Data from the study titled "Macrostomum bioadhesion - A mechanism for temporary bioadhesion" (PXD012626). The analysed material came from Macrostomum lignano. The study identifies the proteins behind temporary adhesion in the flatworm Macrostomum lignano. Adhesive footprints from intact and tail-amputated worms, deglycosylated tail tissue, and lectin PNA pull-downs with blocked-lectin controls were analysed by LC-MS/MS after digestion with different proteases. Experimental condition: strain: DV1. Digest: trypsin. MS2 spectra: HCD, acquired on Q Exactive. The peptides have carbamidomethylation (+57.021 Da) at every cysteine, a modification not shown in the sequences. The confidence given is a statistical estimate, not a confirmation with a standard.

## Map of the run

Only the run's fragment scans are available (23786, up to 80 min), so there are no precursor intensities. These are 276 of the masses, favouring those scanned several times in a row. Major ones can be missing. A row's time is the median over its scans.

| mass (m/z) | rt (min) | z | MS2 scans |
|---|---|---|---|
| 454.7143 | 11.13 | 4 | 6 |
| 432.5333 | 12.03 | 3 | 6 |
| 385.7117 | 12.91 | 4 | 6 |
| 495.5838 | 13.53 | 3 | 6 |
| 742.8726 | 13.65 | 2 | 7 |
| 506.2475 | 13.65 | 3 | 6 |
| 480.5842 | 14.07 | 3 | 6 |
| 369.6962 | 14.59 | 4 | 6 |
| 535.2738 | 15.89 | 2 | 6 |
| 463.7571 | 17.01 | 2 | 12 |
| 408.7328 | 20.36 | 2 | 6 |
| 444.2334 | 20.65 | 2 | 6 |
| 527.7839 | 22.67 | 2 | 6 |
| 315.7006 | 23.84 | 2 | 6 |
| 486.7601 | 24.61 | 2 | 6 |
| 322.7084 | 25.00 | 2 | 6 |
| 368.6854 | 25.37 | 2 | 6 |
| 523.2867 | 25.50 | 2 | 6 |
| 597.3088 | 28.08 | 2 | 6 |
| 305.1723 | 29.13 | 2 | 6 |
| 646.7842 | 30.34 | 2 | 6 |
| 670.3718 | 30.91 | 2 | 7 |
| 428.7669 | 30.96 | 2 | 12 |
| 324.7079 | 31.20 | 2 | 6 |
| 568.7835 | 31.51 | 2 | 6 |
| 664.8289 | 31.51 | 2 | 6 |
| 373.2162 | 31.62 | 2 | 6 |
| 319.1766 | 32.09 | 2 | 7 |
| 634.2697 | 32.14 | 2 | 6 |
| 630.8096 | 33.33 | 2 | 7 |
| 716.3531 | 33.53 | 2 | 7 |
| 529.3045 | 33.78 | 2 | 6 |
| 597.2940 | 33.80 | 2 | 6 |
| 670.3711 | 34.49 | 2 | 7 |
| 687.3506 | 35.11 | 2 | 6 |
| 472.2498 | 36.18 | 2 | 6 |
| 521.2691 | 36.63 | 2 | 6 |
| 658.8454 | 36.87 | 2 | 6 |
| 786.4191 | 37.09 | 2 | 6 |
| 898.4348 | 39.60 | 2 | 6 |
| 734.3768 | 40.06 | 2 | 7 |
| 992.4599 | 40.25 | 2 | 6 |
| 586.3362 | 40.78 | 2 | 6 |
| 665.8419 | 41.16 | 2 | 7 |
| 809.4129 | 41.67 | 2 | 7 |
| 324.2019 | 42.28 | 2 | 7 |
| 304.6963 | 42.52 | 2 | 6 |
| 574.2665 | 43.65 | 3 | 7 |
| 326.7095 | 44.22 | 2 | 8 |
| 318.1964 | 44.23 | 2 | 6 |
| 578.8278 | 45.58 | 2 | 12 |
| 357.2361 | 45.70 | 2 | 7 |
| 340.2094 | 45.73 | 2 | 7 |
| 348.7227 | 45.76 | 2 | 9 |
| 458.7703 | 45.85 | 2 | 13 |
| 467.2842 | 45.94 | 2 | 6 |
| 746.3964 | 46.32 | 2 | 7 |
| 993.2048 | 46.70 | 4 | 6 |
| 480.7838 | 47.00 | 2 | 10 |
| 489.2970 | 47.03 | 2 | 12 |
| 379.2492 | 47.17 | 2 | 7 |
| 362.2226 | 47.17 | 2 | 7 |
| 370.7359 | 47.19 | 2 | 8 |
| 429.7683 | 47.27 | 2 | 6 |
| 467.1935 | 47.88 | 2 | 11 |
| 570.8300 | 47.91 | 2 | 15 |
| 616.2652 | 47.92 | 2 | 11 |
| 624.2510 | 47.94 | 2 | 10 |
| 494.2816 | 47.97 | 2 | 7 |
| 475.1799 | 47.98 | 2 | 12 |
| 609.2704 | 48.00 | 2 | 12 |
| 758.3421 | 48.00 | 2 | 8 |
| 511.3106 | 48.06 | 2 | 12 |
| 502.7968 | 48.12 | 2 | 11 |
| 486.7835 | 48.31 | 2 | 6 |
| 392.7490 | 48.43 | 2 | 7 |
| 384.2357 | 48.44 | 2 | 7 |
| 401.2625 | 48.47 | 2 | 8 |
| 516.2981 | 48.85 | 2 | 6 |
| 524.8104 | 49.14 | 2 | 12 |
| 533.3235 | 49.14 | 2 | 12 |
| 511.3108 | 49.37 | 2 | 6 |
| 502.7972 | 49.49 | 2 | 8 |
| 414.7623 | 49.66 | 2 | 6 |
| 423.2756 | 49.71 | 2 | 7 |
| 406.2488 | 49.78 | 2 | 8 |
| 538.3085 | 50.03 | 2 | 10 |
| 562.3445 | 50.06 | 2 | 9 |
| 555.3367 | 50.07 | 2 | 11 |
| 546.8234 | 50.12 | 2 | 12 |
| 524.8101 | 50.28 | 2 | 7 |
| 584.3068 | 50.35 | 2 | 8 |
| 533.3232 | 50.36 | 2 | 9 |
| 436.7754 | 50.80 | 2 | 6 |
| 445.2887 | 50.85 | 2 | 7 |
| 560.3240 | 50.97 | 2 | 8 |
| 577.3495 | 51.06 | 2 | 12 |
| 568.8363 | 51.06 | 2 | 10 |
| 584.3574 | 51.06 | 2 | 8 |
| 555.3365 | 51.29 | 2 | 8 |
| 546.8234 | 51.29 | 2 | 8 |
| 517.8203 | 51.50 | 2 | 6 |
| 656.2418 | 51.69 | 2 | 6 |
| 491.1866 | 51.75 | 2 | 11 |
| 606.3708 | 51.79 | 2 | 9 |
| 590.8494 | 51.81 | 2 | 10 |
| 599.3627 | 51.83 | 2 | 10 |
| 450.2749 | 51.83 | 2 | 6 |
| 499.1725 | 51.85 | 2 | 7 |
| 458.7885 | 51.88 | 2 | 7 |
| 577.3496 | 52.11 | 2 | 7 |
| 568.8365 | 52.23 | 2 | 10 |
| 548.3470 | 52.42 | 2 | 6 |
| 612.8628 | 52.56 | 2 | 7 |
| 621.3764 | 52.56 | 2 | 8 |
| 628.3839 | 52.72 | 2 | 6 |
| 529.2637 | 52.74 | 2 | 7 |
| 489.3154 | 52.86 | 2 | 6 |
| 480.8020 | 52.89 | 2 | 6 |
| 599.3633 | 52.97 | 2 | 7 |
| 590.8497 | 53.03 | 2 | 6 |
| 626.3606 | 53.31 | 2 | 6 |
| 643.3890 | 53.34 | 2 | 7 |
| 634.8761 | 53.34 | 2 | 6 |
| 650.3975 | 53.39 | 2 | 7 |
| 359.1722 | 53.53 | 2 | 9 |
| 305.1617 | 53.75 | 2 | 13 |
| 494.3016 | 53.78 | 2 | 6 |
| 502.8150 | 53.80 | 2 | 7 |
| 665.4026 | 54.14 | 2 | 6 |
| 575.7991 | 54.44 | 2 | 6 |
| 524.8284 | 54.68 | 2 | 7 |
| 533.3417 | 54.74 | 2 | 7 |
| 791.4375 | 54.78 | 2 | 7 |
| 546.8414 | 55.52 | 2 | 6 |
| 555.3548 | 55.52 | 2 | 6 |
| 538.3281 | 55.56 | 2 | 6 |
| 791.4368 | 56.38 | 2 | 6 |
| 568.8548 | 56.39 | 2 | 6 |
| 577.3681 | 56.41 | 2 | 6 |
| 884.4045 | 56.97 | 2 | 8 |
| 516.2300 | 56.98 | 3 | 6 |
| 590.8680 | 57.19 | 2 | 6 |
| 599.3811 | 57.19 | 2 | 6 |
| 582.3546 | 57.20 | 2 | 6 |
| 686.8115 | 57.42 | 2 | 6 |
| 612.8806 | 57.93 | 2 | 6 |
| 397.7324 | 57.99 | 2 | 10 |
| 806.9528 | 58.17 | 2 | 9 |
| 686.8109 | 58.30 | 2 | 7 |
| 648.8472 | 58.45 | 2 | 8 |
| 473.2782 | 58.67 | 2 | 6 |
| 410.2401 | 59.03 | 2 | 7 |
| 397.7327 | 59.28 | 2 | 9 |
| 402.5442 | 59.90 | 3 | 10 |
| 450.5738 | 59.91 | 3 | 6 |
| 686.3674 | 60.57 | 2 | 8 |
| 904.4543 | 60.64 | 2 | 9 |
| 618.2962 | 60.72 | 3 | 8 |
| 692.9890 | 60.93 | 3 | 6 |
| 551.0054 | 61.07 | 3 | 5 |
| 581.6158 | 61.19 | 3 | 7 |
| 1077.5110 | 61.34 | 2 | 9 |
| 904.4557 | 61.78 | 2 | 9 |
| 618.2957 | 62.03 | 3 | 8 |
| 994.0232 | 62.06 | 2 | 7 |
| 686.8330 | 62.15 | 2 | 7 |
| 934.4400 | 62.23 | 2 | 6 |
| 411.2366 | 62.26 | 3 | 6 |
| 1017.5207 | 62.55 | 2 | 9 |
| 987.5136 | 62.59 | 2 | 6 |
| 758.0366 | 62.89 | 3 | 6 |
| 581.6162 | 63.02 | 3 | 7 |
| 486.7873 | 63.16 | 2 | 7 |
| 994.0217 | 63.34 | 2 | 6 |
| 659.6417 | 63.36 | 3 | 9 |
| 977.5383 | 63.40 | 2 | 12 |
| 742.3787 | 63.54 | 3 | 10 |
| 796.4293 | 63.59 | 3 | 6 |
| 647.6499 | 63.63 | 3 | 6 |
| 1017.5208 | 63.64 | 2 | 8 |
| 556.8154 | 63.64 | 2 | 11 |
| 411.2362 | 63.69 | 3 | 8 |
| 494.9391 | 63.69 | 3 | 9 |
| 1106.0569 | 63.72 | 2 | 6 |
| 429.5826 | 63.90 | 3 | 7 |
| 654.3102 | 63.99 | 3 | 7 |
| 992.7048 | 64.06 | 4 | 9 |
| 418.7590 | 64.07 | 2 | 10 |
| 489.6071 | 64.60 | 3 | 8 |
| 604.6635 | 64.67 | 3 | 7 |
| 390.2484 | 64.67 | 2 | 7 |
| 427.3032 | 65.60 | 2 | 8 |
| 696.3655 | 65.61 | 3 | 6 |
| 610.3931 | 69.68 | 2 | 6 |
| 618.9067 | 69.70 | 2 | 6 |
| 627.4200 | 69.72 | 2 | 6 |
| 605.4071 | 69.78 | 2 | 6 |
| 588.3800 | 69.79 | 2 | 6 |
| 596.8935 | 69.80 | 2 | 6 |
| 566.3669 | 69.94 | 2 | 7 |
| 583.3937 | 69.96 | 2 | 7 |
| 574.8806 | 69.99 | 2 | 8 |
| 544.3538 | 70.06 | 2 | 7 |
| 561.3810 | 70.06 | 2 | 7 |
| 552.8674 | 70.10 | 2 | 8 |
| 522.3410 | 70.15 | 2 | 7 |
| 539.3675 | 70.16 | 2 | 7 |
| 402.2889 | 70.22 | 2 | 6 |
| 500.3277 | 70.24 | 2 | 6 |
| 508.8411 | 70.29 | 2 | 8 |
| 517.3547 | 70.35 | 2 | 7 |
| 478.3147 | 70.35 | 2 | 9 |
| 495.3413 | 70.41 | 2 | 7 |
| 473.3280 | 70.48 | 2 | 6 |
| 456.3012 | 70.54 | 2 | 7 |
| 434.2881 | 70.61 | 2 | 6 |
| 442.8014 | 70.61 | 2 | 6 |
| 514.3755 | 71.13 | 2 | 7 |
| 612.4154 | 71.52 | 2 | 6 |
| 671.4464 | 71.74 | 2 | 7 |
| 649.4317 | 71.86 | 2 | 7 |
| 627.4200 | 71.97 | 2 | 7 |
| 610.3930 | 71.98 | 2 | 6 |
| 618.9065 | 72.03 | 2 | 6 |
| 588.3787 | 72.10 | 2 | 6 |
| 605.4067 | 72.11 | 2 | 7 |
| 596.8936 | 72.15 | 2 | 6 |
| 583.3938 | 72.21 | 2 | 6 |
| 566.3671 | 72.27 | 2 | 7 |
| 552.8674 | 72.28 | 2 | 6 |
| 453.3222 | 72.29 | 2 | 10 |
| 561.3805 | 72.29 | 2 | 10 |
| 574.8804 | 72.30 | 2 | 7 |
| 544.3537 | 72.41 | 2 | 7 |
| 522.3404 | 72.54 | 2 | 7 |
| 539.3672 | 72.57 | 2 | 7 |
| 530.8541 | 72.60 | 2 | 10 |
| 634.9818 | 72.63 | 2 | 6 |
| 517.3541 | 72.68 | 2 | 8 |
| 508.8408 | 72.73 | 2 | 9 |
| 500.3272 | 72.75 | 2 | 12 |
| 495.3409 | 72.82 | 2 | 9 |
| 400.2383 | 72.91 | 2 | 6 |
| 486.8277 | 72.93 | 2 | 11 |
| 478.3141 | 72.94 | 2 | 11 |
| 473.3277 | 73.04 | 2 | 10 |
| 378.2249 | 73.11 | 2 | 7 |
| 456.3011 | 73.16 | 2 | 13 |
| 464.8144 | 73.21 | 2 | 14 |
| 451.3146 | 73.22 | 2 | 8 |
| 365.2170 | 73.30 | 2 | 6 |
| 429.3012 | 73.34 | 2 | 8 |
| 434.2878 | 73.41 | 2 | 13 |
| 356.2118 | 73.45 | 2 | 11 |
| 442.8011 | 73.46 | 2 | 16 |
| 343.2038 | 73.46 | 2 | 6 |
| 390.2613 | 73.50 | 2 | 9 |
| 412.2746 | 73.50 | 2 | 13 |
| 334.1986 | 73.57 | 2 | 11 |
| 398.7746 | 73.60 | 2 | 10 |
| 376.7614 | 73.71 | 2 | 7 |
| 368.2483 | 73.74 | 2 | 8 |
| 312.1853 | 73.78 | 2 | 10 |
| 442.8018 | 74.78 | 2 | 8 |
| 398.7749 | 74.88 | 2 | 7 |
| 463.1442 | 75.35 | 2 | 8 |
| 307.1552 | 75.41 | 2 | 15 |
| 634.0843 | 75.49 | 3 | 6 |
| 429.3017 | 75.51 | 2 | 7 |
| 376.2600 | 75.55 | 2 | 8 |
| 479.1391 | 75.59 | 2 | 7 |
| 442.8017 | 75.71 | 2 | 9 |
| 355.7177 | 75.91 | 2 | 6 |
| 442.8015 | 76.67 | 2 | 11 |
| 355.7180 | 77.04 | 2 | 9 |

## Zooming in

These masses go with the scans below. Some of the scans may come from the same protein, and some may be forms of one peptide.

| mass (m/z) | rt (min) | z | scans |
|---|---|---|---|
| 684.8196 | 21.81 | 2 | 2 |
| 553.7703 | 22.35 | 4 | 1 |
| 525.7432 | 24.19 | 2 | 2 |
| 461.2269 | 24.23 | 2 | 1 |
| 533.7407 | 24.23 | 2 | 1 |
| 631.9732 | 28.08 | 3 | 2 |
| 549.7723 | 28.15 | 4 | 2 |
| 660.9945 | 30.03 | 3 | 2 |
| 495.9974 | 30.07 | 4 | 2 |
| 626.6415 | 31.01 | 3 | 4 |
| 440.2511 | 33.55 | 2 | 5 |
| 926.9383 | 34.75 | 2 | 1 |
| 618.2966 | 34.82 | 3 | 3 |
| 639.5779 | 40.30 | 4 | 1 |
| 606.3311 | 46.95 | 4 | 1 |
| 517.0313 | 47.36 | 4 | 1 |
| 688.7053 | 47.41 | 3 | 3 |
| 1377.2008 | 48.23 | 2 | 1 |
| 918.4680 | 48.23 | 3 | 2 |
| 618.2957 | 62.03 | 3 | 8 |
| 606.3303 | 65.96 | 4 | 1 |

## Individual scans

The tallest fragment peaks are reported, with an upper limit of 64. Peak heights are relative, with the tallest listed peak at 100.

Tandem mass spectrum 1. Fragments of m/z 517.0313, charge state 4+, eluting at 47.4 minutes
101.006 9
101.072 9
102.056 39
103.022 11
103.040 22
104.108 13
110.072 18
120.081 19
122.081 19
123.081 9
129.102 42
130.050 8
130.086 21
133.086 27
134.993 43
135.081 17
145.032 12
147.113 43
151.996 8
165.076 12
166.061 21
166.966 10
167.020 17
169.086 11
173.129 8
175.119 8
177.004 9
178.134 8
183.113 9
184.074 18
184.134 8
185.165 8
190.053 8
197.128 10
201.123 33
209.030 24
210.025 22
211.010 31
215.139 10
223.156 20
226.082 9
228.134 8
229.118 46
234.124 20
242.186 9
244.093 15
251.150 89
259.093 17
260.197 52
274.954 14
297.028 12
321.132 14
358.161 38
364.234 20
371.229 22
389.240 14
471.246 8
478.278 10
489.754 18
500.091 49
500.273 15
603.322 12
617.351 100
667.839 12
Peaks accounted for: {"immonium Q": 101.072, "immonium E": 102.056, "immonium H": 110.072, "y1-H2O+": 129.102, "y1-NH3+": 130.086, "y1+": 147.113, "a2+": 223.156, "y2-H2O+": 242.186, "b2+": 251.150, "y2+": 260.197, "internal VEE": 358.161, "b3+": 364.234, "y3-H2O+": 371.229, "y3+": 389.240, "internal EIVE": 471.246, "b4+": 478.278, "b8++": 489.754, "y4-H2O+": 500.273, "b10++": 603.322, "y5+": 617.351, "b11++": 667.839}
Candidates:
1. LHLNKEQDLNEIVEELK picked at isotope +1 99%
Source protein: VWFD domain-containing protein (A0A1I8JE62)

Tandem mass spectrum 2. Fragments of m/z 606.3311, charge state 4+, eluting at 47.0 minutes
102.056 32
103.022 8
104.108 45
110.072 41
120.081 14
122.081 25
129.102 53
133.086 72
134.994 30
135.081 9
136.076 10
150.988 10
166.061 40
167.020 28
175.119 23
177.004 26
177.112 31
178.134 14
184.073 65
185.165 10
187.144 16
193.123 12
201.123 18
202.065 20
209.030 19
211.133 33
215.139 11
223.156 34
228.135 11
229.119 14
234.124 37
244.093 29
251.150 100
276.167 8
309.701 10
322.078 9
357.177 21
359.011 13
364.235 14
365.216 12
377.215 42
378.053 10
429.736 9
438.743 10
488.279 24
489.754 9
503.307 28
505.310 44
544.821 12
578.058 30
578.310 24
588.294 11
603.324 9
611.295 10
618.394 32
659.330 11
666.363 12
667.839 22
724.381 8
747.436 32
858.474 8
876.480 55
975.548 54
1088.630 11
Peaks accounted for: {"immonium E": 102.056, "immonium H": 110.072, "y1+": 175.119, "internal DL-CO": 201.123, "a2+": 223.156, "internal LN": 228.135, "internal DL": 229.119, "internal QD": 244.093, "b2+": 251.150, "y2+": 276.167, "y5++": 309.701, "internal QDL": 357.177, "b3+": 364.235, "y6-H2O++": 365.216, "y3+": 377.215, "y7-H2O++": 429.736, "y7++": 438.743, "y8++": 488.279, "b8++": 489.754, "y4+": 505.310, "y9++": 544.821, "y19++++": 578.058, "y19++++ 13C": 578.310, "y5+": 618.394, "b11-NH3++": 659.330, "y11++": 666.363, "b11++": 667.839, "b12++": 724.381, "y6+": 747.436, "y7-H2O+": 858.474, "y7+": 876.480, "y8+": 975.548, "y9+": 1088.630}
Candidates:
1. LHLNKEQDLNEIVEELKTTR 99%
Source protein: VWFD domain-containing protein (A0A1I8JE62)

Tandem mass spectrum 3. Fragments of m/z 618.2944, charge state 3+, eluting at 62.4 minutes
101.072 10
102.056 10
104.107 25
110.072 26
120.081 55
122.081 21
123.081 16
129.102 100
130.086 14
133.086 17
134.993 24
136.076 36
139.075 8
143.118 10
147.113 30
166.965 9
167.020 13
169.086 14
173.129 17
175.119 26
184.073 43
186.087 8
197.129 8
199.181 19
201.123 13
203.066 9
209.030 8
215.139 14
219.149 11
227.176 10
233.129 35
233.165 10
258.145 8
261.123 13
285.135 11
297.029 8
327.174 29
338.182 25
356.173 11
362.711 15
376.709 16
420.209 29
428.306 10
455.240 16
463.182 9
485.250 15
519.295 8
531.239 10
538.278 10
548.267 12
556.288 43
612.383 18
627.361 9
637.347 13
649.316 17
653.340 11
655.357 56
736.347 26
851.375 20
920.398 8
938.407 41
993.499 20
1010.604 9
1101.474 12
Peaks accounted for: {"immonium Q": 101.072, "immonium E": 102.056, "immonium H": 110.072, "immonium F": 120.081, "y1-H2O+": 129.102, "y1-NH3+": 130.086, "immonium Y": 136.076, "y1+": 147.113, "a2+": 173.129, "internal QG": 186.087, "internal VP": 197.129, "b2+": 201.123, "internal SD": 203.066, "internal PY-CO": 233.129, "y2-H2O+": 258.145, "internal PY": 261.123, "internal HF": 285.135, "b3+": 338.182, "internal HFA": 356.173, "b7++": 376.709, "y4+": 420.209, "internal VHFA": 455.240, "internal PYSD": 463.182, "b4+": 485.250, "y5-NH3+": 531.239, "b5-H2O+": 538.278, "y5+": 548.267, "b5+": 556.288, "a6+": 627.361, "b6-H2O+": 637.347, "y6+": 649.316, "b6+": 655.357, "y7+": 736.347, "y8+": 851.375, "y9-H2O+": 920.398, "y9+": 938.407, "y10+": 1101.474}
Candidates:
1. TVHFAVPYSDSTQGSEK 99%
Source protein: VWFD domain-containing protein (A0A1I8JE62)

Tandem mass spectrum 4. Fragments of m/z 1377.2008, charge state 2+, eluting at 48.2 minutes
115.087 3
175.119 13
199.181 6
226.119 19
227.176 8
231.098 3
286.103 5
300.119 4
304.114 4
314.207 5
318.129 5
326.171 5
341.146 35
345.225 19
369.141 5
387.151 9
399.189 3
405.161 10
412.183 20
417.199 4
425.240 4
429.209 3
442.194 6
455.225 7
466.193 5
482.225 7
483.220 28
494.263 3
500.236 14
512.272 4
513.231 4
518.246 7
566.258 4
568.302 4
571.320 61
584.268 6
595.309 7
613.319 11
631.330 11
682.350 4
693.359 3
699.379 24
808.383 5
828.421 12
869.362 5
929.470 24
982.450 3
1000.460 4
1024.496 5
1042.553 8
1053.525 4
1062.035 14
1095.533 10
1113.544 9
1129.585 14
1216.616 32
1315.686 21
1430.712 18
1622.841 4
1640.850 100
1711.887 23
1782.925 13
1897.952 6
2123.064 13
Peaks accounted for: {"y1+": 175.119, "a2+": 199.181, "internal PQ": 226.119, "b2+": 227.176, "internal ET": 231.098, "internal SSE-H2O": 286.103, "internal SET-H2O": 300.119, "internal SSE": 304.114, "b3+": 314.207, "internal SET": 318.129, "internal PID": 326.171, "internal PQD": 341.146, "y3+": 345.225, "internal SSET": 405.161, "internal PQDA": 412.183, "internal LSSE": 417.199, "internal PIDV": 425.240, "internal TPQD": 442.194, "internal PQDAA": 483.220, "b5-H2O+": 512.272, "y5+": 571.320, "b6-H2O+": 613.319, "b6+": 631.330, "y6-NH3+": 682.350, "y6+": 699.379, "y7+": 828.421, "y8+": 929.470, "b10-H2O+": 1024.496, "y9+": 1042.553, "y20-NH3++": 1053.525, "y20++": 1062.035, "b11-H2O+": 1095.533, "b11+": 1113.544, "y10+": 1129.585, "y11+": 1216.616, "y12+": 1315.686, "y13+": 1430.712, "y15-H2O+": 1622.841, "y15+": 1640.850, "y16+": 1711.887, "y17+": 1782.925, "y18+": 1897.952, "y20+": 2123.064}
Candidates:
1. LLSSETPQDAAPIDVSSLTEQPEGIR 99%
Source protein: VWFD domain-containing protein (A0A1I8JE62)

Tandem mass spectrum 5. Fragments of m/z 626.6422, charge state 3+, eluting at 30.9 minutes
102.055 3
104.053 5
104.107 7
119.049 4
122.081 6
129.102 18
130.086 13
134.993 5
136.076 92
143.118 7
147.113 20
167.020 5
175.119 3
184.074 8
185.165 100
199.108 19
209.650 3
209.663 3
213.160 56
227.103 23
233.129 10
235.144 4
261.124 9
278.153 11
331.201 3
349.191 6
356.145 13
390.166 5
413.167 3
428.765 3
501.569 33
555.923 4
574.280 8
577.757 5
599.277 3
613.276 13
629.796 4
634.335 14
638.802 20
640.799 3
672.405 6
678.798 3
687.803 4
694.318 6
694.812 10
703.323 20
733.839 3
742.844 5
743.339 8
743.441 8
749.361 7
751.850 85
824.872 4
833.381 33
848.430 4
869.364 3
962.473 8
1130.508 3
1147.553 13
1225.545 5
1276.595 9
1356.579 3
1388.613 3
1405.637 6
Peaks accounted for: {"immonium E": 102.055, "immonium M": 104.053, "y1-H2O+": 129.102, "y1-NH3+": 130.086, "immonium Y": 136.076, "y1+": 147.113, "a2+": 185.165, "internal PE-CO": 199.108, "b2+": 213.160, "internal PE": 227.103, "y2-NH3+": 261.124, "y2+": 278.153, "y3+": 349.191, "internal PEE": 356.145, "internal YPE": 390.166, "internal PEEG": 413.167, "y13+++": 501.569, "y14+++": 555.923, "y10++": 574.280, "y11-H2O++": 629.796, "y5+": 634.335, "y11++": 638.802, "y12-H2O++": 694.318, "y12-NH3++": 694.812, "y12++": 703.323, "y13-H2O++": 742.844, "y13-NH3++": 743.339, "y6+": 749.361, "y13++": 751.850, "y14-NH3++": 824.872, "y14++": 833.381, "y7+": 848.430, "y8+": 962.473, "y10+": 1147.553, "y11+": 1276.595, "y12-NH3+": 1388.613, "y12+": 1405.637}
Candidates:
1. LVYPEEGQNVDREAMK 99%
Source protein: VWFD domain-containing protein (A0A1I8JE62)

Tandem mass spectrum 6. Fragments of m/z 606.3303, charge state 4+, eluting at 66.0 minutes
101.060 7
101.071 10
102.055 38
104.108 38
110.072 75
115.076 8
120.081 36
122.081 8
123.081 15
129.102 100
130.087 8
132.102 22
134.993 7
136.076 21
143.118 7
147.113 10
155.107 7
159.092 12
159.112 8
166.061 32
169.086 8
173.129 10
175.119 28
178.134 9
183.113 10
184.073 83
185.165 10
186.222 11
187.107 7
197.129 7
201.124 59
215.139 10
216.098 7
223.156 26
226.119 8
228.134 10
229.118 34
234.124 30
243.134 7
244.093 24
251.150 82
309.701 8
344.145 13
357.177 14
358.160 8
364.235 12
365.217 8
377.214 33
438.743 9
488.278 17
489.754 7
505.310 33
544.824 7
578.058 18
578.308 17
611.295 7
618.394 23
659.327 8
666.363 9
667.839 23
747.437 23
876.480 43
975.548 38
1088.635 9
Same precursor as scan 2, but 19 min later. Shared peaks include that scan's y7+, y7++, y8+, y8++, y9+, y9++, y11++ and y19++++.
Peaks accounted for: {"immonium Q": 101.071, "immonium E": 102.055, "immonium H": 110.072, "y1+": 175.119, "a2+": 223.156, "b2+": 251.150, "y5++": 309.701, "internal QDL": 357.177, "internal VEE": 358.160, "b3+": 364.235, "y6-H2O++": 365.217, "y3+": 377.214, "y7++": 438.743, "y8++": 488.278, "b8++": 489.754, "y4+": 505.310, "y9++": 544.824, "y19++++": 578.058, "y19++++ 13C": 578.308, "y5+": 618.394, "b11-NH3++": 659.327, "y11++": 666.363, "b11++": 667.839, "y6+": 747.437, "y7+": 876.480, "y8+": 975.548, "y9+": 1088.635}
Candidates:
1. LHLNKEQDLNEIVEELKTTR 99%
Source protein: VWFD domain-containing protein (A0A1I8JE62)

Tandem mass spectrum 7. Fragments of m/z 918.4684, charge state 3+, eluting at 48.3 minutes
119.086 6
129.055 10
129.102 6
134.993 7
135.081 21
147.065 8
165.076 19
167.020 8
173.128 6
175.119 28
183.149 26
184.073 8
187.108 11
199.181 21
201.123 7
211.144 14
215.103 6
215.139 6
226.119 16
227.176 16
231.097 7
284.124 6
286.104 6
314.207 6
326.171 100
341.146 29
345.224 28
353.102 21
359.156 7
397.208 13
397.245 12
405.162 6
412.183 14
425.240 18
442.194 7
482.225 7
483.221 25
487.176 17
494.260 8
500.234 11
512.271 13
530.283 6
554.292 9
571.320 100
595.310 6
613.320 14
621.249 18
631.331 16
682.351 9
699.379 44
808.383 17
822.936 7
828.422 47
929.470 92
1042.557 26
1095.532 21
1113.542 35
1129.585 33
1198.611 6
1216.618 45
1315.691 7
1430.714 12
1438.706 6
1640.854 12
Same neutral mass as scan 4, in a different charge state and at about the same time. The peaks in common include scan 4's y7+, y8+, y9+, y10+, y11+, y12+, y13+ and y15+.
Peaks accounted for: {"internal LS-CO": 173.128, "y1+": 175.119, "internal PI-CO": 183.149, "internal VS": 187.108, "a2+": 199.181, "internal LS": 201.123, "internal PI": 211.144, "internal DV": 215.103, "internal LT": 215.139, "internal PQ": 226.119, "b2+": 227.176, "internal ET": 231.097, "internal PEG": 284.124, "b3+": 314.207, "internal PID": 326.171, "internal PQD": 341.146, "y3+": 345.224, "internal TEQ": 359.156, "internal APID": 397.208, "internal SSET": 405.162, "internal PQDA": 412.183, "internal PIDV": 425.240, "internal TPQD": 442.194, "internal PQDAA": 483.221, "b5-H2O+": 512.271, "b5+": 530.283, "y5-NH3+": 554.292, "y5+": 571.320, "b6-H2O+": 613.320, "b6+": 631.331, "y6-NH3+": 682.351, "y6+": 699.379, "y7+": 828.422, "y8+": 929.470, "y9+": 1042.557, "b11-H2O+": 1095.532, "b11+": 1113.542, "y10+": 1129.585, "y11-H2O+": 1198.611, "y11+": 1216.618, "y12+": 1315.691, "y13+": 1430.714, "b14+": 1438.706, "y15+": 1640.854}
Candidates:
1. LLSSETPQDAAPIDVSSLTEQPEGIR 99%
Source protein: VWFD domain-containing protein (A0A1I8JE62)

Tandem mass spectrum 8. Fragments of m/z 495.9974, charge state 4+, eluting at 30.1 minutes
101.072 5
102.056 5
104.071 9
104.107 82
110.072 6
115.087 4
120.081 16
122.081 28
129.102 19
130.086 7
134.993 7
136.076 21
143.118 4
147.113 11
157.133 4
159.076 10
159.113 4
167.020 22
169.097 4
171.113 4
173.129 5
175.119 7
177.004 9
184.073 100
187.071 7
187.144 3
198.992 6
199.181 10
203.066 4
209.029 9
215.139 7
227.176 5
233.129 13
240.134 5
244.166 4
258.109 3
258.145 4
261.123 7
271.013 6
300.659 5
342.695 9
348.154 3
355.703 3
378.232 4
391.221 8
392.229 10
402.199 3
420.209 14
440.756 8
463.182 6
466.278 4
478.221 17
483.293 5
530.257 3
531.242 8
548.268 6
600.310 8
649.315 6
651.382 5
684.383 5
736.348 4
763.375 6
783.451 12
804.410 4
Against scan 3, this peptide measures about 128.10 Da heavier. Recurring here: scan 3's y1+, y4+, y5+, y6+ and y7+. Moved by the same mass, divided by the ion's charge: that scan's b3+ to 466.278 (b4+ here), b5+ to 684.383 (b6+ here), b6+ to 783.451 (b7+ here), b7++ to 440.756 (b8++ here).
Peaks accounted for: {"immonium Q": 101.072, "immonium E": 102.056, "immonium H": 110.072, "immonium F": 120.081, "y1-H2O+": 129.102, "y1-NH3+": 130.086, "immonium Y": 136.076, "y1+": 147.113, "y2-H2O+": 258.145, "b6++": 342.695, "internal PYS": 348.154, "b7++": 392.229, "y4-H2O+": 402.199, "y4+": 420.209, "b8++": 440.756, "internal PYSD": 463.182, "b4+": 466.278, "y5-H2O+": 530.257, "y5-NH3+": 531.242, "y5+": 548.268, "y6+": 649.315, "b6+": 684.383, "y7+": 736.348, "b7+": 783.451}
Candidates:
1. KTVHFAVPYSDSTQGSEK 99%
Source protein: VWFD domain-containing protein (A0A1I8JE62)

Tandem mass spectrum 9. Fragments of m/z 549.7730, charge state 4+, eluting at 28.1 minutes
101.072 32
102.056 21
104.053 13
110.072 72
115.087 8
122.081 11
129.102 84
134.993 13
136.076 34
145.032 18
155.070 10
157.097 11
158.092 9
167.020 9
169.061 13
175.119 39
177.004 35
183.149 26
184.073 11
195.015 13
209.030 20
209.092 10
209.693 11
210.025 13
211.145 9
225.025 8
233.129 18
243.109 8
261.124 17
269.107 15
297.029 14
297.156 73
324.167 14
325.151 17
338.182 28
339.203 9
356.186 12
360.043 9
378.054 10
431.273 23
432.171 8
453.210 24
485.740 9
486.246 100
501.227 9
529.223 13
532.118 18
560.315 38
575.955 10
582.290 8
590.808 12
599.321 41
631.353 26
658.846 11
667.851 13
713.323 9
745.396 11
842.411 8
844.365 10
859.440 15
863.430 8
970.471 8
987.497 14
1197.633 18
Peaks accounted for: {"a1+": 101.072, "immonium E": 102.056, "immonium M": 104.053, "immonium H": 110.072, "internal GV-CO": 129.102, "immonium Y": 136.076, "internal GV": 157.097, "a2+": 158.092, "b2-NH3+": 169.061, "y1+": 175.119, "internal PI-CO": 183.149, "internal PI": 211.145, "internal PY-CO": 233.129, "b3+": 243.109, "internal PY": 261.124, "internal MH": 269.107, "b4-H2O+": 324.167, "b4-NH3+": 325.151, "internal PIQ": 339.203, "y3+": 431.273, "internal YMH": 432.171, "b5-H2O+": 453.210, "y8-NH3++": 485.740, "internal PYMH": 529.223, "y4+": 560.315, "y14+++": 575.955, "y10-NH3++": 590.808, "y10++": 599.321, "y5+": 631.353, "y11-H2O++": 658.846, "y11++": 667.851, "b7-H2O+": 713.323, "y6+": 745.396, "y7-NH3+": 842.411, "b8-H2O+": 844.365, "y7+": 859.440, "y14++": 863.430, "y8-NH3+": 970.471, "y8+": 987.497, "y10+": 1197.633}
Candidates:
1. QGGVEPYMHPIQNNAEQKR 99%
Source protein: VWFD domain-containing protein (A0A1I8JE62)

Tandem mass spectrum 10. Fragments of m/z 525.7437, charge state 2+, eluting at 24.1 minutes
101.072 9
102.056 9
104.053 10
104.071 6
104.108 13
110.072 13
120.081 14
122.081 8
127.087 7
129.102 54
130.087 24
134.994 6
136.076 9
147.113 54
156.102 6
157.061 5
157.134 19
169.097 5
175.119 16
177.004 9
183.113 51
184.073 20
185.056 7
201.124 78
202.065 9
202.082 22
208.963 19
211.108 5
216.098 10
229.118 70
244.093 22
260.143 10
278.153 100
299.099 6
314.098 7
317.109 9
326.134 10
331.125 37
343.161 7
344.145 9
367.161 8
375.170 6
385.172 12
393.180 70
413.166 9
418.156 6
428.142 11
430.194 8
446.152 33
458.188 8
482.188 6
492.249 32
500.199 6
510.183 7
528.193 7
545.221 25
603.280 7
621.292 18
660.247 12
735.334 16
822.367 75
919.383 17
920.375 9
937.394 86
Peaks accounted for: {"immonium E": 102.056, "immonium M": 104.053, "y1-H2O+": 129.102, "y1-NH3+": 130.087, "y1+": 147.113, "internal SN-H2O": 184.073, "a2+": 201.124, "internal SN": 202.082, "b2-H2O+": 211.108, "internal NE-CO": 216.098, "b2+": 229.118, "internal NE": 244.093, "y2-H2O+": 260.143, "y2+": 278.153, "internal DSN-H2O": 299.099, "internal DSN": 317.109, "internal EVD-H2O": 326.134, "internal SNE": 331.125, "internal NEV": 343.161, "internal EVD": 344.145, "y3-H2O+": 375.170, "y3+": 393.180, "b4-NH3+": 413.166, "b4+": 430.194, "internal DSNE": 446.152, "internal NEVD": 458.188, "y4+": 492.249, "y5-H2O+": 603.280, "y5+": 621.292, "y6+": 735.334, "y7+": 822.367, "y8-H2O+": 919.383, "y8-NH3+": 920.375, "y8+": 937.394}
Candidates:
1. IDSNEVDMK 99%
Source protein: VWFD domain-containing protein (A0A1I8JE62)

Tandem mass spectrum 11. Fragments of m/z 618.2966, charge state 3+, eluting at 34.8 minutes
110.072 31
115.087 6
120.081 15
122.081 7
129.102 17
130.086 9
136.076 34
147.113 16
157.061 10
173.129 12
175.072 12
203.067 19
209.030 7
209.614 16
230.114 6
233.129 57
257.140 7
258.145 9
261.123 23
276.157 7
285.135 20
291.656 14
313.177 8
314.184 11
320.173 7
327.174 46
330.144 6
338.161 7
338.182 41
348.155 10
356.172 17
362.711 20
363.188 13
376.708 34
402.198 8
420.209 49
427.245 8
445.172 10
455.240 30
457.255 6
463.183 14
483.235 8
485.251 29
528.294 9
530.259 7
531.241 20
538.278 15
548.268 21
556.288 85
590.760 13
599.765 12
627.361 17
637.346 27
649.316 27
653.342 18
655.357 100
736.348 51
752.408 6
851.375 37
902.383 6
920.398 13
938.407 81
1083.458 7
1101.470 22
Same precursor as scan 3, but 28 min earlier. The peaks in common include that scan's y1+, y4+, y5+, y6+, y7+, y8+, y9+ and y10+.
Peaks accounted for: {"immonium H": 110.072, "immonium F": 120.081, "y1-H2O+": 129.102, "y1-NH3+": 130.086, "immonium Y": 136.076, "y1+": 147.113, "a2+": 173.129, "internal SD-CO": 175.072, "internal SD": 203.067, "internal TQ": 230.114, "internal PY-CO": 233.129, "internal HF-CO": 257.140, "y2-H2O+": 258.145, "internal PY": 261.123, "y2+": 276.157, "internal HF": 285.135, "b3-H2O+": 320.173, "internal PYS-H2O": 330.144, "b3+": 338.182, "internal PYS": 348.155, "internal HFA": 356.172, "y3+": 363.188, "b7++": 376.708, "y4-H2O+": 402.198, "y4+": 420.209, "internal VHFA": 455.240, "a4+": 457.255, "internal PYSD": 463.183, "b4+": 485.251, "a5+": 528.294, "y5-H2O+": 530.259, "y5-NH3+": 531.241, "b5-H2O+": 538.278, "y5+": 548.268, "b5+": 556.288, "y11-H2O++": 590.760, "y11++": 599.765, "a6+": 627.361, "b6-H2O+": 637.346, "y6+": 649.316, "b6+": 655.357, "y7+": 736.348, "b7+": 752.408, "y8+": 851.375, "y9-H2O+": 920.398, "y9+": 938.407, "y10-H2O+": 1083.458, "y10+": 1101.470}
Candidates:
1. TVHFAVPYSDSTQGSEK 99%
Source protein: VWFD domain-containing protein (A0A1I8JE62)

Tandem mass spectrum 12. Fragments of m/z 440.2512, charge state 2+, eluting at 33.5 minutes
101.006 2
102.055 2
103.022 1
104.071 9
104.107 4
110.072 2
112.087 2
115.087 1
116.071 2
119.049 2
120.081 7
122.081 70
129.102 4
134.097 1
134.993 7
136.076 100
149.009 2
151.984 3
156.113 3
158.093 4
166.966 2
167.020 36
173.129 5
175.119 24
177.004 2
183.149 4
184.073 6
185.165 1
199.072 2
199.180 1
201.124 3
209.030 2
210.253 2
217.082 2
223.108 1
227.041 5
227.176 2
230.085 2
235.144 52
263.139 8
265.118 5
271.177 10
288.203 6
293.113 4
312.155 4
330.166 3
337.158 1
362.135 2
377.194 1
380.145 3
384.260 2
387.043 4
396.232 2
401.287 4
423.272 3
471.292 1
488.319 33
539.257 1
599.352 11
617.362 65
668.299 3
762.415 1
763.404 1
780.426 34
Peaks accounted for: {"immonium E": 102.055, "immonium R-NH3": 112.087, "immonium Y": 136.076, "y1-NH3+": 158.093, "internal SI-CO": 173.129, "y1+": 175.119, "internal ES-H2O": 199.072, "internal IL-CO": 199.180, "internal SI": 201.124, "internal ES": 217.082, "internal IL": 227.176, "a2+": 235.144, "b2+": 263.139, "internal YE-CO": 265.118, "y2-NH3+": 271.177, "y2+": 288.203, "internal YE": 293.113, "internal ESI-H2O": 312.155, "internal ESI": 330.166, "internal YES-H2O": 362.135, "internal YES": 380.145, "y3-NH3+": 384.260, "y3+": 401.287, "y4-NH3+": 471.292, "y4+": 488.319, "y5-H2O+": 599.352, "y5+": 617.362, "y6-H2O+": 762.415, "y6-NH3+": 763.404, "y6+": 780.426}
Candidates:
1. VYESILR 99%
Source protein: VWFD domain-containing protein (A0A1I8JE62)

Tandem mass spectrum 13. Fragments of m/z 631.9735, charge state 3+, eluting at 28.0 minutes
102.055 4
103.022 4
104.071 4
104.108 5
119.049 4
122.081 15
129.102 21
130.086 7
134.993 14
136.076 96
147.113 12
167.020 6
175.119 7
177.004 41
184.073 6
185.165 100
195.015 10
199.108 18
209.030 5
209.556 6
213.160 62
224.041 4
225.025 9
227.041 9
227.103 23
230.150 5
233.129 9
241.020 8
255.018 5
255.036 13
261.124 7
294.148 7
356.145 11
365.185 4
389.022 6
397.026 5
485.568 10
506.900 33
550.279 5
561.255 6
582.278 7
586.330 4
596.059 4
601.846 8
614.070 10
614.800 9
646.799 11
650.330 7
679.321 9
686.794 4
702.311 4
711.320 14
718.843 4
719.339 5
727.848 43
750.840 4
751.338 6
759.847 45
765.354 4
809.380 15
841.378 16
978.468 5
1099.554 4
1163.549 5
Against scan 5, the neutral mass is about 15.99 Da heavier. Recurring here: scan 5's b2+ and y1+. Moved by the same mass: scan 5's y2+ to 294.148, y3+ to 365.185, y5+ to 650.330, y6+ to 765.354, y8+ to 978.468.
Peaks accounted for: {"immonium E": 102.055, "y1-H2O+": 129.102, "y1-NH3+": 130.086, "immonium Y": 136.076, "y1+": 147.113, "a2+": 185.165, "internal PE-CO": 199.108, "b2+": 213.160, "internal PE": 227.103, "y2-CH4SO+": 230.150, "internal YP-CO": 233.129, "internal YP": 261.124, "y2+": 294.148, "internal PEE": 356.145, "y3+": 365.185, "y13+++": 506.900, "y10-CH4SO++": 550.279, "y14+++": 561.255, "y10++": 582.278, "y5-CH4SO+": 586.330, "y11-CH4SO++": 614.800, "y11++": 646.799, "y5+": 650.330, "y12-CH4SO++": 679.321, "y12-H2O++": 702.311, "y12++": 711.320, "y13-CH4SO++": 727.848, "y13-H2O++": 750.840, "y13-NH3++": 751.338, "y13++": 759.847, "y6+": 765.354, "y14-CH4SO++": 809.380, "y14++": 841.378, "y8+": 978.468, "y10-CH4SO+": 1099.554, "y10+": 1163.549}
Candidates:
1. LVYPEEGQNVDREAM(ox)K 99%
Source protein: VWFD domain-containing protein (A0A1I8JE62)

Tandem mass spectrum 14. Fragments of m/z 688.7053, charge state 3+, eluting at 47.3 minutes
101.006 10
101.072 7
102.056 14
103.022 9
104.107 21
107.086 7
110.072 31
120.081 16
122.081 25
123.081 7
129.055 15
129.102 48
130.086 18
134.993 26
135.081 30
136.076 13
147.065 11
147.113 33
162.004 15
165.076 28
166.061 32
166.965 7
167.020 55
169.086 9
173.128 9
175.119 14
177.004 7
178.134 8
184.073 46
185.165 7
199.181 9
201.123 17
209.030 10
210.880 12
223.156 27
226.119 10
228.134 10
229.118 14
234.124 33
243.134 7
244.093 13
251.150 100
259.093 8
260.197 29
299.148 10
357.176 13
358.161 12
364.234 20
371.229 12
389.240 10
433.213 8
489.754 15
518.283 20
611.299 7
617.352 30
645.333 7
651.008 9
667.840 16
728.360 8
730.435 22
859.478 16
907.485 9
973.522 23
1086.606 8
Relative to scan 6, this peptide measures about 358.20 Da lighter. The peaks in common include scan 6's b2+, b3+, b8++ and b11++. Shifted by that mass: that scan's y4+ to 147.113 (y1+ here), y5+ to 260.197 (y2+ here), y6+ to 389.240 (y3+ here), y7+ to 518.283 (y4+ here), y8+ to 617.352 (y5+ here).
Peaks accounted for: {"immonium Q": 101.072, "immonium E": 102.056, "immonium H": 110.072, "y1-H2O+": 129.102, "y1-NH3+": 130.086, "y1+": 147.113, "a2+": 223.156, "b2+": 251.150, "y2+": 260.197, "internal QDL": 357.176, "internal VEE": 358.161, "b3+": 364.234, "y3-H2O+": 371.229, "y3+": 389.240, "b8++": 489.754, "y4+": 518.283, "y5+": 617.352, "y16+++": 651.008, "b11++": 667.840, "y6+": 730.435, "y7+": 859.478, "y15++": 907.485, "y8+": 973.522, "y9+": 1086.606}
Candidates:
1. LHLNKEQDLNEIVEELK 99%
Source protein: VWFD domain-containing protein (A0A1I8JE62)

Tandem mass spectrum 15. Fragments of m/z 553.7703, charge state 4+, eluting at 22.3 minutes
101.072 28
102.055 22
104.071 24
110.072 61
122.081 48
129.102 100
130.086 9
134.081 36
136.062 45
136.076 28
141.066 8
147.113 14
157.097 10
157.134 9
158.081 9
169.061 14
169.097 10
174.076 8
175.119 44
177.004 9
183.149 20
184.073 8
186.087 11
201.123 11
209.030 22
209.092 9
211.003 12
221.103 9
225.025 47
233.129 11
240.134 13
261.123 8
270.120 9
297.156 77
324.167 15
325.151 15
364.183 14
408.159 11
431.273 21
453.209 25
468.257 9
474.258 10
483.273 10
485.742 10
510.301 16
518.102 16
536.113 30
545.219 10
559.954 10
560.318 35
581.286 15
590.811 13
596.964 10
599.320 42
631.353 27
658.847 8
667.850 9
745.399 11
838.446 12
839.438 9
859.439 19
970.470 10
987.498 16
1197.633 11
Against scan 9, the neutral mass is about 15.99 Da heavier. Recurring here: that scan's y4+, y5+, y6+, y7+, y8+, y10+, y10++ and y11++. Moved by the same mass, divided by the ion's charge: scan 9's y14+++ to 581.286.
Peaks accounted for: {"a1+": 101.072, "immonium E": 102.055, "immonium H": 110.072, "immonium Y": 136.076, "b2-NH3+": 169.061, "y1+": 175.119, "b2+": 186.087, "b4-H2O+": 324.167, "b4-NH3+": 325.151, "internal PYM(ox)": 408.159, "y3+": 431.273, "b5-H2O+": 453.209, "y8-NH3++": 485.742, "internal PYM(ox)H": 545.219, "y4+": 560.318, "y14+++": 581.286, "y10-NH3++": 590.811, "y10++": 599.320, "y5+": 631.353, "y11-H2O++": 658.847, "y11++": 667.850, "y6+": 745.399, "y7+": 859.439, "y8-NH3+": 970.470, "y8+": 987.498, "y10+": 1197.633}
Candidates:
1. QGGVEPYM(ox)HPIQNNAEQKR 99%
Source protein: VWFD domain-containing protein (A0A1I8JE62)

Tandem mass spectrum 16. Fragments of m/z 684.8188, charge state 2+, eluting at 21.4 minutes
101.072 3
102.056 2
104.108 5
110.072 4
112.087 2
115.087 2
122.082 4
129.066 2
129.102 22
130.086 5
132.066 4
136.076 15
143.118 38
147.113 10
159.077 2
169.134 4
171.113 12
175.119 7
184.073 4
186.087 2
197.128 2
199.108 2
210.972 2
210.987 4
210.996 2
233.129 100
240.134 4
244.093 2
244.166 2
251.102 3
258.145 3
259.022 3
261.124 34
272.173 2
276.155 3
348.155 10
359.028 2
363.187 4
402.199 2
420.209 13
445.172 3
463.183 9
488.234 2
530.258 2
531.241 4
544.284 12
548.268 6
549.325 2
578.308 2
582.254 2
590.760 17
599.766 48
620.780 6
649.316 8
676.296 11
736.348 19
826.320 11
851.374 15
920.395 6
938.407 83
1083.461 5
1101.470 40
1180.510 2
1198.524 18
Against scan 3, the neutral mass is about 484.24 Da lighter. The peaks in common include scan 3's y1+, y4+, y5+, y6+, y7+, y8+, y9+ and y10+. Moved by the same mass: scan 3's b6+ to 171.113 (b2+ here).
Peaks accounted for: {"immonium Q": 101.072, "immonium E": 102.056, "y1-H2O+": 129.102, "y1-NH3+": 130.086, "immonium Y": 136.076, "a2+": 143.118, "y1+": 147.113, "internal VP-CO": 169.134, "b2+": 171.113, "internal QG": 186.087, "internal VP": 197.128, "internal PY-CO": 233.129, "internal YS": 251.102, "y2-H2O+": 258.145, "internal PY": 261.124, "y2+": 276.155, "internal PYS": 348.155, "y3+": 363.187, "y4-H2O+": 402.199, "y4+": 420.209, "internal PYSD": 463.183, "y5-H2O+": 530.258, "y5-NH3+": 531.241, "y5+": 548.268, "y11-H2O++": 590.760, "y11++": 599.766, "y6+": 649.316, "y7+": 736.348, "y8+": 851.374, "y9-H2O+": 920.395, "y9+": 938.407, "y10-H2O+": 1083.461, "y10+": 1101.470, "y11-H2O+": 1180.510, "y11+": 1198.524}
Candidates:
1. AVPYSDSTQGSEK 99%
Source protein: VWFD domain-containing protein (A0A1I8JE62)

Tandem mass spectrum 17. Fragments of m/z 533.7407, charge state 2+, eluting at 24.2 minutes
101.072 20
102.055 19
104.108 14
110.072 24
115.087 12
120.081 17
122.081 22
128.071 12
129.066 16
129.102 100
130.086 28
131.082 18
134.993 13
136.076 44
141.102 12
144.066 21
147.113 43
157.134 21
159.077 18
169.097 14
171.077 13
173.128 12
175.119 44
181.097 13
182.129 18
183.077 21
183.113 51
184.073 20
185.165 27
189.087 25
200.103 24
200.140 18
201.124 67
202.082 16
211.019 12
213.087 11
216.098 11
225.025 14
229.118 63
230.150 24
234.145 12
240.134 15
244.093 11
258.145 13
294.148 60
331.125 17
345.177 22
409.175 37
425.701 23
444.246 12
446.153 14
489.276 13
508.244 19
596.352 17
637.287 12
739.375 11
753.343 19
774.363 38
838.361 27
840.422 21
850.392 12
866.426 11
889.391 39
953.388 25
Compared with scan 10, this peptide measures about 15.99 Da heavier. The peaks in common include scan 10's b2+ and y1+. Shifted by that mass: scan 10's y2+ to 294.148, y3+ to 409.175, y4+ to 508.244, y5+ to 637.287, y7+ to 838.361.
Peaks accounted for: {"immonium E": 102.055, "y1-H2O+": 129.102, "y1-NH3+": 130.086, "y1+": 147.113, "a2+": 201.124, "b2+": 229.118, "y2-CH4SO+": 230.150, "y2+": 294.148, "internal SNE": 331.125, "y3-CH4SO+": 345.177, "y3+": 409.175, "y4-CH4SO+": 444.246, "internal DSNE": 446.153, "y4+": 508.244, "y5+": 637.287, "y7-CH4SO+": 774.363, "y7+": 838.361, "y8-CH4SO+": 889.391, "y8+": 953.388}
Candidates:
1. IDSNEVDM(ox)K 99%
Source protein: VWFD domain-containing protein (A0A1I8JE62)

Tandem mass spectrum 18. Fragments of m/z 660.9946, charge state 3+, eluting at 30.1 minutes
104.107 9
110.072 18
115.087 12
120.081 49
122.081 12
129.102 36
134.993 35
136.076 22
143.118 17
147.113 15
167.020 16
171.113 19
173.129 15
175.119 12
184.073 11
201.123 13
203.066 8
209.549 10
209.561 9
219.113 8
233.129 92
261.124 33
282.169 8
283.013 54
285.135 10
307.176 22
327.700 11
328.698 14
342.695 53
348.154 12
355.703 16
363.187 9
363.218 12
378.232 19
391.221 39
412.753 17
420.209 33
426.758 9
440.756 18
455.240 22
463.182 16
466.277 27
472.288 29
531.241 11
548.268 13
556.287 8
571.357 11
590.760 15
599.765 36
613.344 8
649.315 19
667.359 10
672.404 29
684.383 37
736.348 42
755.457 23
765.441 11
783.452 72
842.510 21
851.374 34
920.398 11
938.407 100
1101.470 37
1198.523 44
The same neutral mass as scan 8, at another charge and at about the same time. Shared peaks include scan 8's b6++, b7+, b8++, y1+, y4+, y5+, y6+ and y7+.
Peaks accounted for: {"immonium H": 110.072, "immonium F": 120.081, "y1-H2O+": 129.102, "immonium Y": 136.076, "internal AV-CO": 143.118, "y1+": 147.113, "internal AV": 171.113, "internal TV-CO": 173.129, "internal TV": 201.123, "internal SD": 203.066, "internal FA": 219.113, "internal PY-CO": 233.129, "internal PY": 261.124, "internal HF": 285.135, "b5++": 307.176, "b6++": 342.695, "internal PYS": 348.154, "y3+": 363.187, "y4+": 420.209, "b8++": 440.756, "internal VHFA": 455.240, "internal PYSD": 463.182, "b4+": 466.277, "y5-NH3+": 531.241, "y5+": 548.268, "y11-H2O++": 590.760, "y11++": 599.765, "b5+": 613.344, "y6+": 649.315, "b6-NH3+": 667.359, "b6+": 684.383, "y7+": 736.348, "a7+": 755.457, "b7-H2O+": 765.441, "b7+": 783.452, "y8+": 851.374, "y9-H2O+": 920.398, "y9+": 938.407, "y10+": 1101.470, "y11+": 1198.523}
Candidates:
1. KTVHFAVPYSDSTQGSEK 99%
Source protein: VWFD domain-containing protein (A0A1I8JE62)

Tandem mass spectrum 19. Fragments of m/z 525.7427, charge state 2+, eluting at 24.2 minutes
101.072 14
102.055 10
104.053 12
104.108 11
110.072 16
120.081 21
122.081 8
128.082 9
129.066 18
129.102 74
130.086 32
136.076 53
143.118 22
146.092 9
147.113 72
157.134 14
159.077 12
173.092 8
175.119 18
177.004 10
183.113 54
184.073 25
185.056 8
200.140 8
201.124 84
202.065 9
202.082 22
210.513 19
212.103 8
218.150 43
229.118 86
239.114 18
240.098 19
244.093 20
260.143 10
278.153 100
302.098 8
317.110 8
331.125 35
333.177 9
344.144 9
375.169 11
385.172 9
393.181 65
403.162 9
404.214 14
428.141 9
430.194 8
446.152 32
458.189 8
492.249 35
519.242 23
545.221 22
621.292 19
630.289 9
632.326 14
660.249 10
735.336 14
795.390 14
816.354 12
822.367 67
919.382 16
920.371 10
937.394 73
Same precursor as scan 10 and at about the same time. The peaks in common include that scan's y1+, y2+, y3+, y4+, y5+, y6+, y7+ and y8+.
Peaks accounted for: {"immonium E": 102.055, "immonium M": 104.053, "y1-H2O+": 129.102, "y1-NH3+": 130.086, "y1+": 147.113, "internal SN-H2O": 184.073, "a2+": 201.124, "internal SN": 202.082, "b2+": 229.118, "internal NE": 244.093, "y2-H2O+": 260.143, "y2+": 278.153, "internal DSN": 317.110, "internal SNE": 331.125, "internal EVD": 344.144, "y3-H2O+": 375.169, "y3+": 393.181, "b4+": 430.194, "internal DSNE": 446.152, "internal NEVD": 458.189, "y4+": 492.249, "y5+": 621.292, "y6+": 735.336, "y7+": 822.367, "y8-H2O+": 919.382, "y8-NH3+": 920.371, "y8+": 937.394}
Candidates:
1. IDSNEVDMK 99%
Source protein: VWFD domain-containing protein (A0A1I8JE62)

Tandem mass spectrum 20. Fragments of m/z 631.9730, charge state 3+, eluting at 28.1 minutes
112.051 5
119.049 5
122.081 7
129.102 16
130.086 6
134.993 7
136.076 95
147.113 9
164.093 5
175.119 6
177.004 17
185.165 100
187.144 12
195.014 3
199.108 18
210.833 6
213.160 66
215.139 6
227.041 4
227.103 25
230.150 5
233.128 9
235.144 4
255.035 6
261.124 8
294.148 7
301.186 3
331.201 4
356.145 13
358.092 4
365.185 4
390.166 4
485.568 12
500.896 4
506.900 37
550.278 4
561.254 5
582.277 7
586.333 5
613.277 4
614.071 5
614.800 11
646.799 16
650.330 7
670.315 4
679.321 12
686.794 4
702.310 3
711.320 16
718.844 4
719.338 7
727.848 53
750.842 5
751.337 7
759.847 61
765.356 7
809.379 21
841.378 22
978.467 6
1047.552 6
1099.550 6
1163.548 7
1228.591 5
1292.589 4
Same precursor as scan 13 and at about the same time. The peaks in common include that scan's y10+, y10++, y11++, y12++, y13++, y13+++, y14++ and y14+++.
Peaks accounted for: {"y1-H2O+": 129.102, "y1-NH3+": 130.086, "immonium Y": 136.076, "y1+": 147.113, "a2+": 185.165, "internal PE-CO": 199.108, "b2+": 213.160, "internal PE": 227.103, "y2-CH4SO+": 230.150, "internal YP-CO": 233.128, "internal YP": 261.124, "y2+": 294.148, "y3-CH4SO+": 301.186, "internal PEE": 356.145, "y3+": 365.185, "internal YPE": 390.166, "y13+++": 506.900, "y10-CH4SO++": 550.278, "y14+++": 561.254, "y10++": 582.277, "y5-CH4SO+": 586.333, "y11-CH4SO++": 614.800, "y11++": 646.799, "y5+": 650.330, "y12-CH4SO++": 679.321, "y12-H2O++": 702.310, "y12++": 711.320, "y13-CH4SO++": 727.848, "y13-H2O++": 750.842, "y13-NH3++": 751.337, "y13++": 759.847, "y6+": 765.356, "y14-CH4SO++": 809.379, "y14++": 841.378, "y8+": 978.467, "y10-CH4SO+": 1099.550, "y10+": 1163.548, "y11-CH4SO+": 1228.591, "y11+": 1292.589}
Candidates:
1. LVYPEEGQNVDREAM(ox)K 99%
Source protein: VWFD domain-containing protein (A0A1I8JE62)

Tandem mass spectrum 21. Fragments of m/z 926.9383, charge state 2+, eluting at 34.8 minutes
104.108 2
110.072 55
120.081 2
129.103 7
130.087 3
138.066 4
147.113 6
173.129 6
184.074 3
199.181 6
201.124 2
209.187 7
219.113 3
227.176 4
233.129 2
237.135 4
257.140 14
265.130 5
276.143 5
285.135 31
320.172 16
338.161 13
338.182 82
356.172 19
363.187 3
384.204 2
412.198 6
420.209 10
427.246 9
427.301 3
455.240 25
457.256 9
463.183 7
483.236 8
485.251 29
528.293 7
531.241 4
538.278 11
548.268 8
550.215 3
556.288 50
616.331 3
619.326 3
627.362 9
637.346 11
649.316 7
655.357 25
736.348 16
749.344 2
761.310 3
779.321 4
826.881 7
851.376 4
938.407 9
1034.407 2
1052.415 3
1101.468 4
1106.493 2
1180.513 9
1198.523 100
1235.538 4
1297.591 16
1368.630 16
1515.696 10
The same neutral mass as scan 3, in a different charge state, but 28 min earlier. The peaks in common include that scan's y1+, y4+, y5+, y6+, y7+, y8+, y9+ and y10+.
Peaks accounted for: {"immonium H": 110.072, "immonium F": 120.081, "y1-H2O+": 129.103, "y1-NH3+": 130.087, "y1+": 147.113, "a2+": 173.129, "b2+": 201.124, "internal FA": 219.113, "internal VH": 237.135, "internal HF-CO": 257.140, "internal HF": 285.135, "b3-H2O+": 320.172, "b3+": 338.182, "internal HFA": 356.172, "y3+": 363.187, "internal VHF": 384.204, "y4+": 420.209, "internal VHFA": 455.240, "a4+": 457.256, "internal PYSD": 463.183, "b4+": 485.251, "a5+": 528.293, "y5-NH3+": 531.241, "b5-H2O+": 538.278, "y5+": 548.268, "internal PYSDS": 550.215, "b5+": 556.288, "a6+": 627.362, "b6-H2O+": 637.346, "y6+": 649.316, "b6+": 655.357, "y7+": 736.348, "y14-H2O++": 749.344, "y15++": 826.881, "y8+": 851.376, "y9+": 938.407, "y10+": 1101.468, "y11-H2O+": 1180.513, "y11+": 1198.523, "y12+": 1297.591, "y13+": 1368.630, "y14+": 1515.696}
Candidates:
1. TVHFAVPYSDSTQGSEK 99%
Source protein: VWFD domain-containing protein (A0A1I8JE62)

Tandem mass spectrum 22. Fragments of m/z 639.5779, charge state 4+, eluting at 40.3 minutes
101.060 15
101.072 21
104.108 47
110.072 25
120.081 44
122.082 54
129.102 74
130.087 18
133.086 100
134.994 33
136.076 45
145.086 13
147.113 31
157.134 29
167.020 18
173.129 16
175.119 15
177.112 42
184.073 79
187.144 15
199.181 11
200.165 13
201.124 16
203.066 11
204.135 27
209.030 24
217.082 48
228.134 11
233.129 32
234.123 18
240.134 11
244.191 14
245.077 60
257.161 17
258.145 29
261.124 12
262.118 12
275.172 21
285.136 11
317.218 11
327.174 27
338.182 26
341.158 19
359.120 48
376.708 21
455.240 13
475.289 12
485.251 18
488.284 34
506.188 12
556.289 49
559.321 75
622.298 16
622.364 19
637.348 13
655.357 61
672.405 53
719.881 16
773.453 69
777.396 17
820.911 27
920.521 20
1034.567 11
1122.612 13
Compared with scan 11, the neutral mass is about 702.41 Da heavier. The peaks in common include that scan's b3+, b4+, b5+, b6+, b7++ and y1+. Shifted by that mass: scan 11's y4+ to 1122.612 (y10+ here).
Peaks accounted for: {"immonium Q": 101.072, "immonium H": 110.072, "immonium F": 120.081, "y1-H2O+": 129.102, "y1-NH3+": 130.087, "immonium Y": 136.076, "y1+": 147.113, "a2+": 173.129, "b2+": 201.124, "b4-H2O++": 234.123, "y2-H2O+": 257.161, "y2-NH3+": 258.145, "y2+": 275.172, "b3+": 338.182, "b7++": 376.708, "internal VHFA": 455.240, "y4+": 475.289, "b4+": 485.251, "b5+": 556.289, "b6-H2O+": 637.348, "b6+": 655.357, "y13++": 719.881, "y14++": 777.396, "y15++": 820.911, "y10+": 1122.612}
Candidates:
1. TVHFAVPYSDSTQGSEKVFTVQK 99%
Source protein: VWFD domain-containing protein (A0A1I8JE62)
Probably mixed in: DENFTIAGNLGK [z=2] - y2+ 204.135, b2+ 245.077, y3+ 317.218, b3+ 359.120, y5+ 488.284, b4+ 506.188, y6+ 559.321, y7+ 672.405, y8+ 773.453, y9+ 920.521, y10+ 1034.567

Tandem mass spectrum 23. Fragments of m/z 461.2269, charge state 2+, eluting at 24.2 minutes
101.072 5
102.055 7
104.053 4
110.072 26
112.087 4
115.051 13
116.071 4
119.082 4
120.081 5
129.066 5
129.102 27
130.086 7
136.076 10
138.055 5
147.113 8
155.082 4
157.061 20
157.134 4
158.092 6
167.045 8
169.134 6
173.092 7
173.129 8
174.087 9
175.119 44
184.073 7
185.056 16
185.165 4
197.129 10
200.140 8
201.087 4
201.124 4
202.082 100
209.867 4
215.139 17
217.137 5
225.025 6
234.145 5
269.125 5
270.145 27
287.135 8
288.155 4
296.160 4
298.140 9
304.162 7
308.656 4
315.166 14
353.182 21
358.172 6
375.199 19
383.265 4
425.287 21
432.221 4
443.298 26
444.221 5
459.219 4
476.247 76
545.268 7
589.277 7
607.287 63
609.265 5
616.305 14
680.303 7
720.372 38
Peaks accounted for: {"immonium E": 102.055, "immonium M": 104.053, "immonium R-NH3": 112.087, "internal TA-H2O": 155.082, "y1-NH3+": 158.092, "internal TA": 173.092, "a2+": 174.087, "y1+": 175.119, "b2-H2O+": 184.073, "b2-NH3+": 185.056, "internal AE": 201.087, "b2+": 202.082, "y2-NH3+": 287.135, "b3-NH3+": 298.140, "y2+": 304.162, "b3+": 315.166, "y3-NH3+": 358.172, "y3+": 375.199, "y4-NH3+": 459.219, "y4+": 476.247, "y5-H2O+": 589.277, "y5+": 607.287, "y6+": 720.372}
Candidates:
1. SNLMTAER 99%
Source protein: VWFD domain-containing protein (A0A1I8JE62)

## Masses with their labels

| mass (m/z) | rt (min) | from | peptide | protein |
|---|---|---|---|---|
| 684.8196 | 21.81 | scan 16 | AVPYSDSTQGSEK | VWFD domain-containing protein (A0A1I8JE62) |
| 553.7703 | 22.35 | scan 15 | QGGVEPYM(ox)HPIQNNAEQKR | VWFD domain-containing protein (A0A1I8JE62) |
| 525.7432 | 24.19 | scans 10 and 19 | IDSNEVDMK | VWFD domain-containing protein (A0A1I8JE62) |
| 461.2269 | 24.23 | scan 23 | SNLMTAER | VWFD domain-containing protein (A0A1I8JE62) |
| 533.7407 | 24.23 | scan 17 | IDSNEVDM(ox)K | VWFD domain-containing protein (A0A1I8JE62) |
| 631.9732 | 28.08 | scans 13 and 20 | LVYPEEGQNVDREAM(ox)K | VWFD domain-containing protein (A0A1I8JE62) |
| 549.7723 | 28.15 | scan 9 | QGGVEPYMHPIQNNAEQKR | VWFD domain-containing protein (A0A1I8JE62) |
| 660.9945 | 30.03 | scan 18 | KTVHFAVPYSDSTQGSEK | VWFD domain-containing protein (A0A1I8JE62) |
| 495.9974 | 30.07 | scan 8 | KTVHFAVPYSDSTQGSEK | VWFD domain-containing protein (A0A1I8JE62) |
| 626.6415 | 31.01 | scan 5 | LVYPEEGQNVDREAMK | VWFD domain-containing protein (A0A1I8JE62) |
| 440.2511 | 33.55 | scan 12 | VYESILR | VWFD domain-containing protein (A0A1I8JE62) |
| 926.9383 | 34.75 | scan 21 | TVHFAVPYSDSTQGSEK | VWFD domain-containing protein (A0A1I8JE62) |
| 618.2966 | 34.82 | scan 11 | TVHFAVPYSDSTQGSEK | VWFD domain-containing protein (A0A1I8JE62) |
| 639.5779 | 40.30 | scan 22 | TVHFAVPYSDSTQGSEKVFTVQK | VWFD domain-containing protein (A0A1I8JE62) |
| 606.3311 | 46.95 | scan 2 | LHLNKEQDLNEIVEELKTTR | VWFD domain-containing protein (A0A1I8JE62) |
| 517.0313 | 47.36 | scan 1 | LHLNKEQDLNEIVEELK picked at isotope +1 | VWFD domain-containing protein (A0A1I8JE62) |
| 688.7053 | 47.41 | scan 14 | LHLNKEQDLNEIVEELK | VWFD domain-containing protein (A0A1I8JE62) |
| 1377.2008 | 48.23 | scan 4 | LLSSETPQDAAPIDVSSLTEQPEGIR | VWFD domain-containing protein (A0A1I8JE62) |
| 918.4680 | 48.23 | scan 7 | LLSSETPQDAAPIDVSSLTEQPEGIR | VWFD domain-containing protein (A0A1I8JE62) |
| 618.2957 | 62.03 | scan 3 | TVHFAVPYSDSTQGSEK | VWFD domain-containing protein (A0A1I8JE62) |
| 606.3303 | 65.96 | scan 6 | LHLNKEQDLNEIVEELKTTR | VWFD domain-containing protein (A0A1I8JE62) |

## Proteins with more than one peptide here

- Scans 1, 2, 3, 4, 5, 6, 7, 8, 9, 10, 11, 12, 13, 14, 15, 16, 17, 18, 19, 20, 21, 22 and 23: 12 peptides of VWFD domain-containing protein (A0A1I8JE62). These scans cover residues 282-305, 308-349, 362-377, 381-400, 484-491 and 513-531 of its 2081 residues.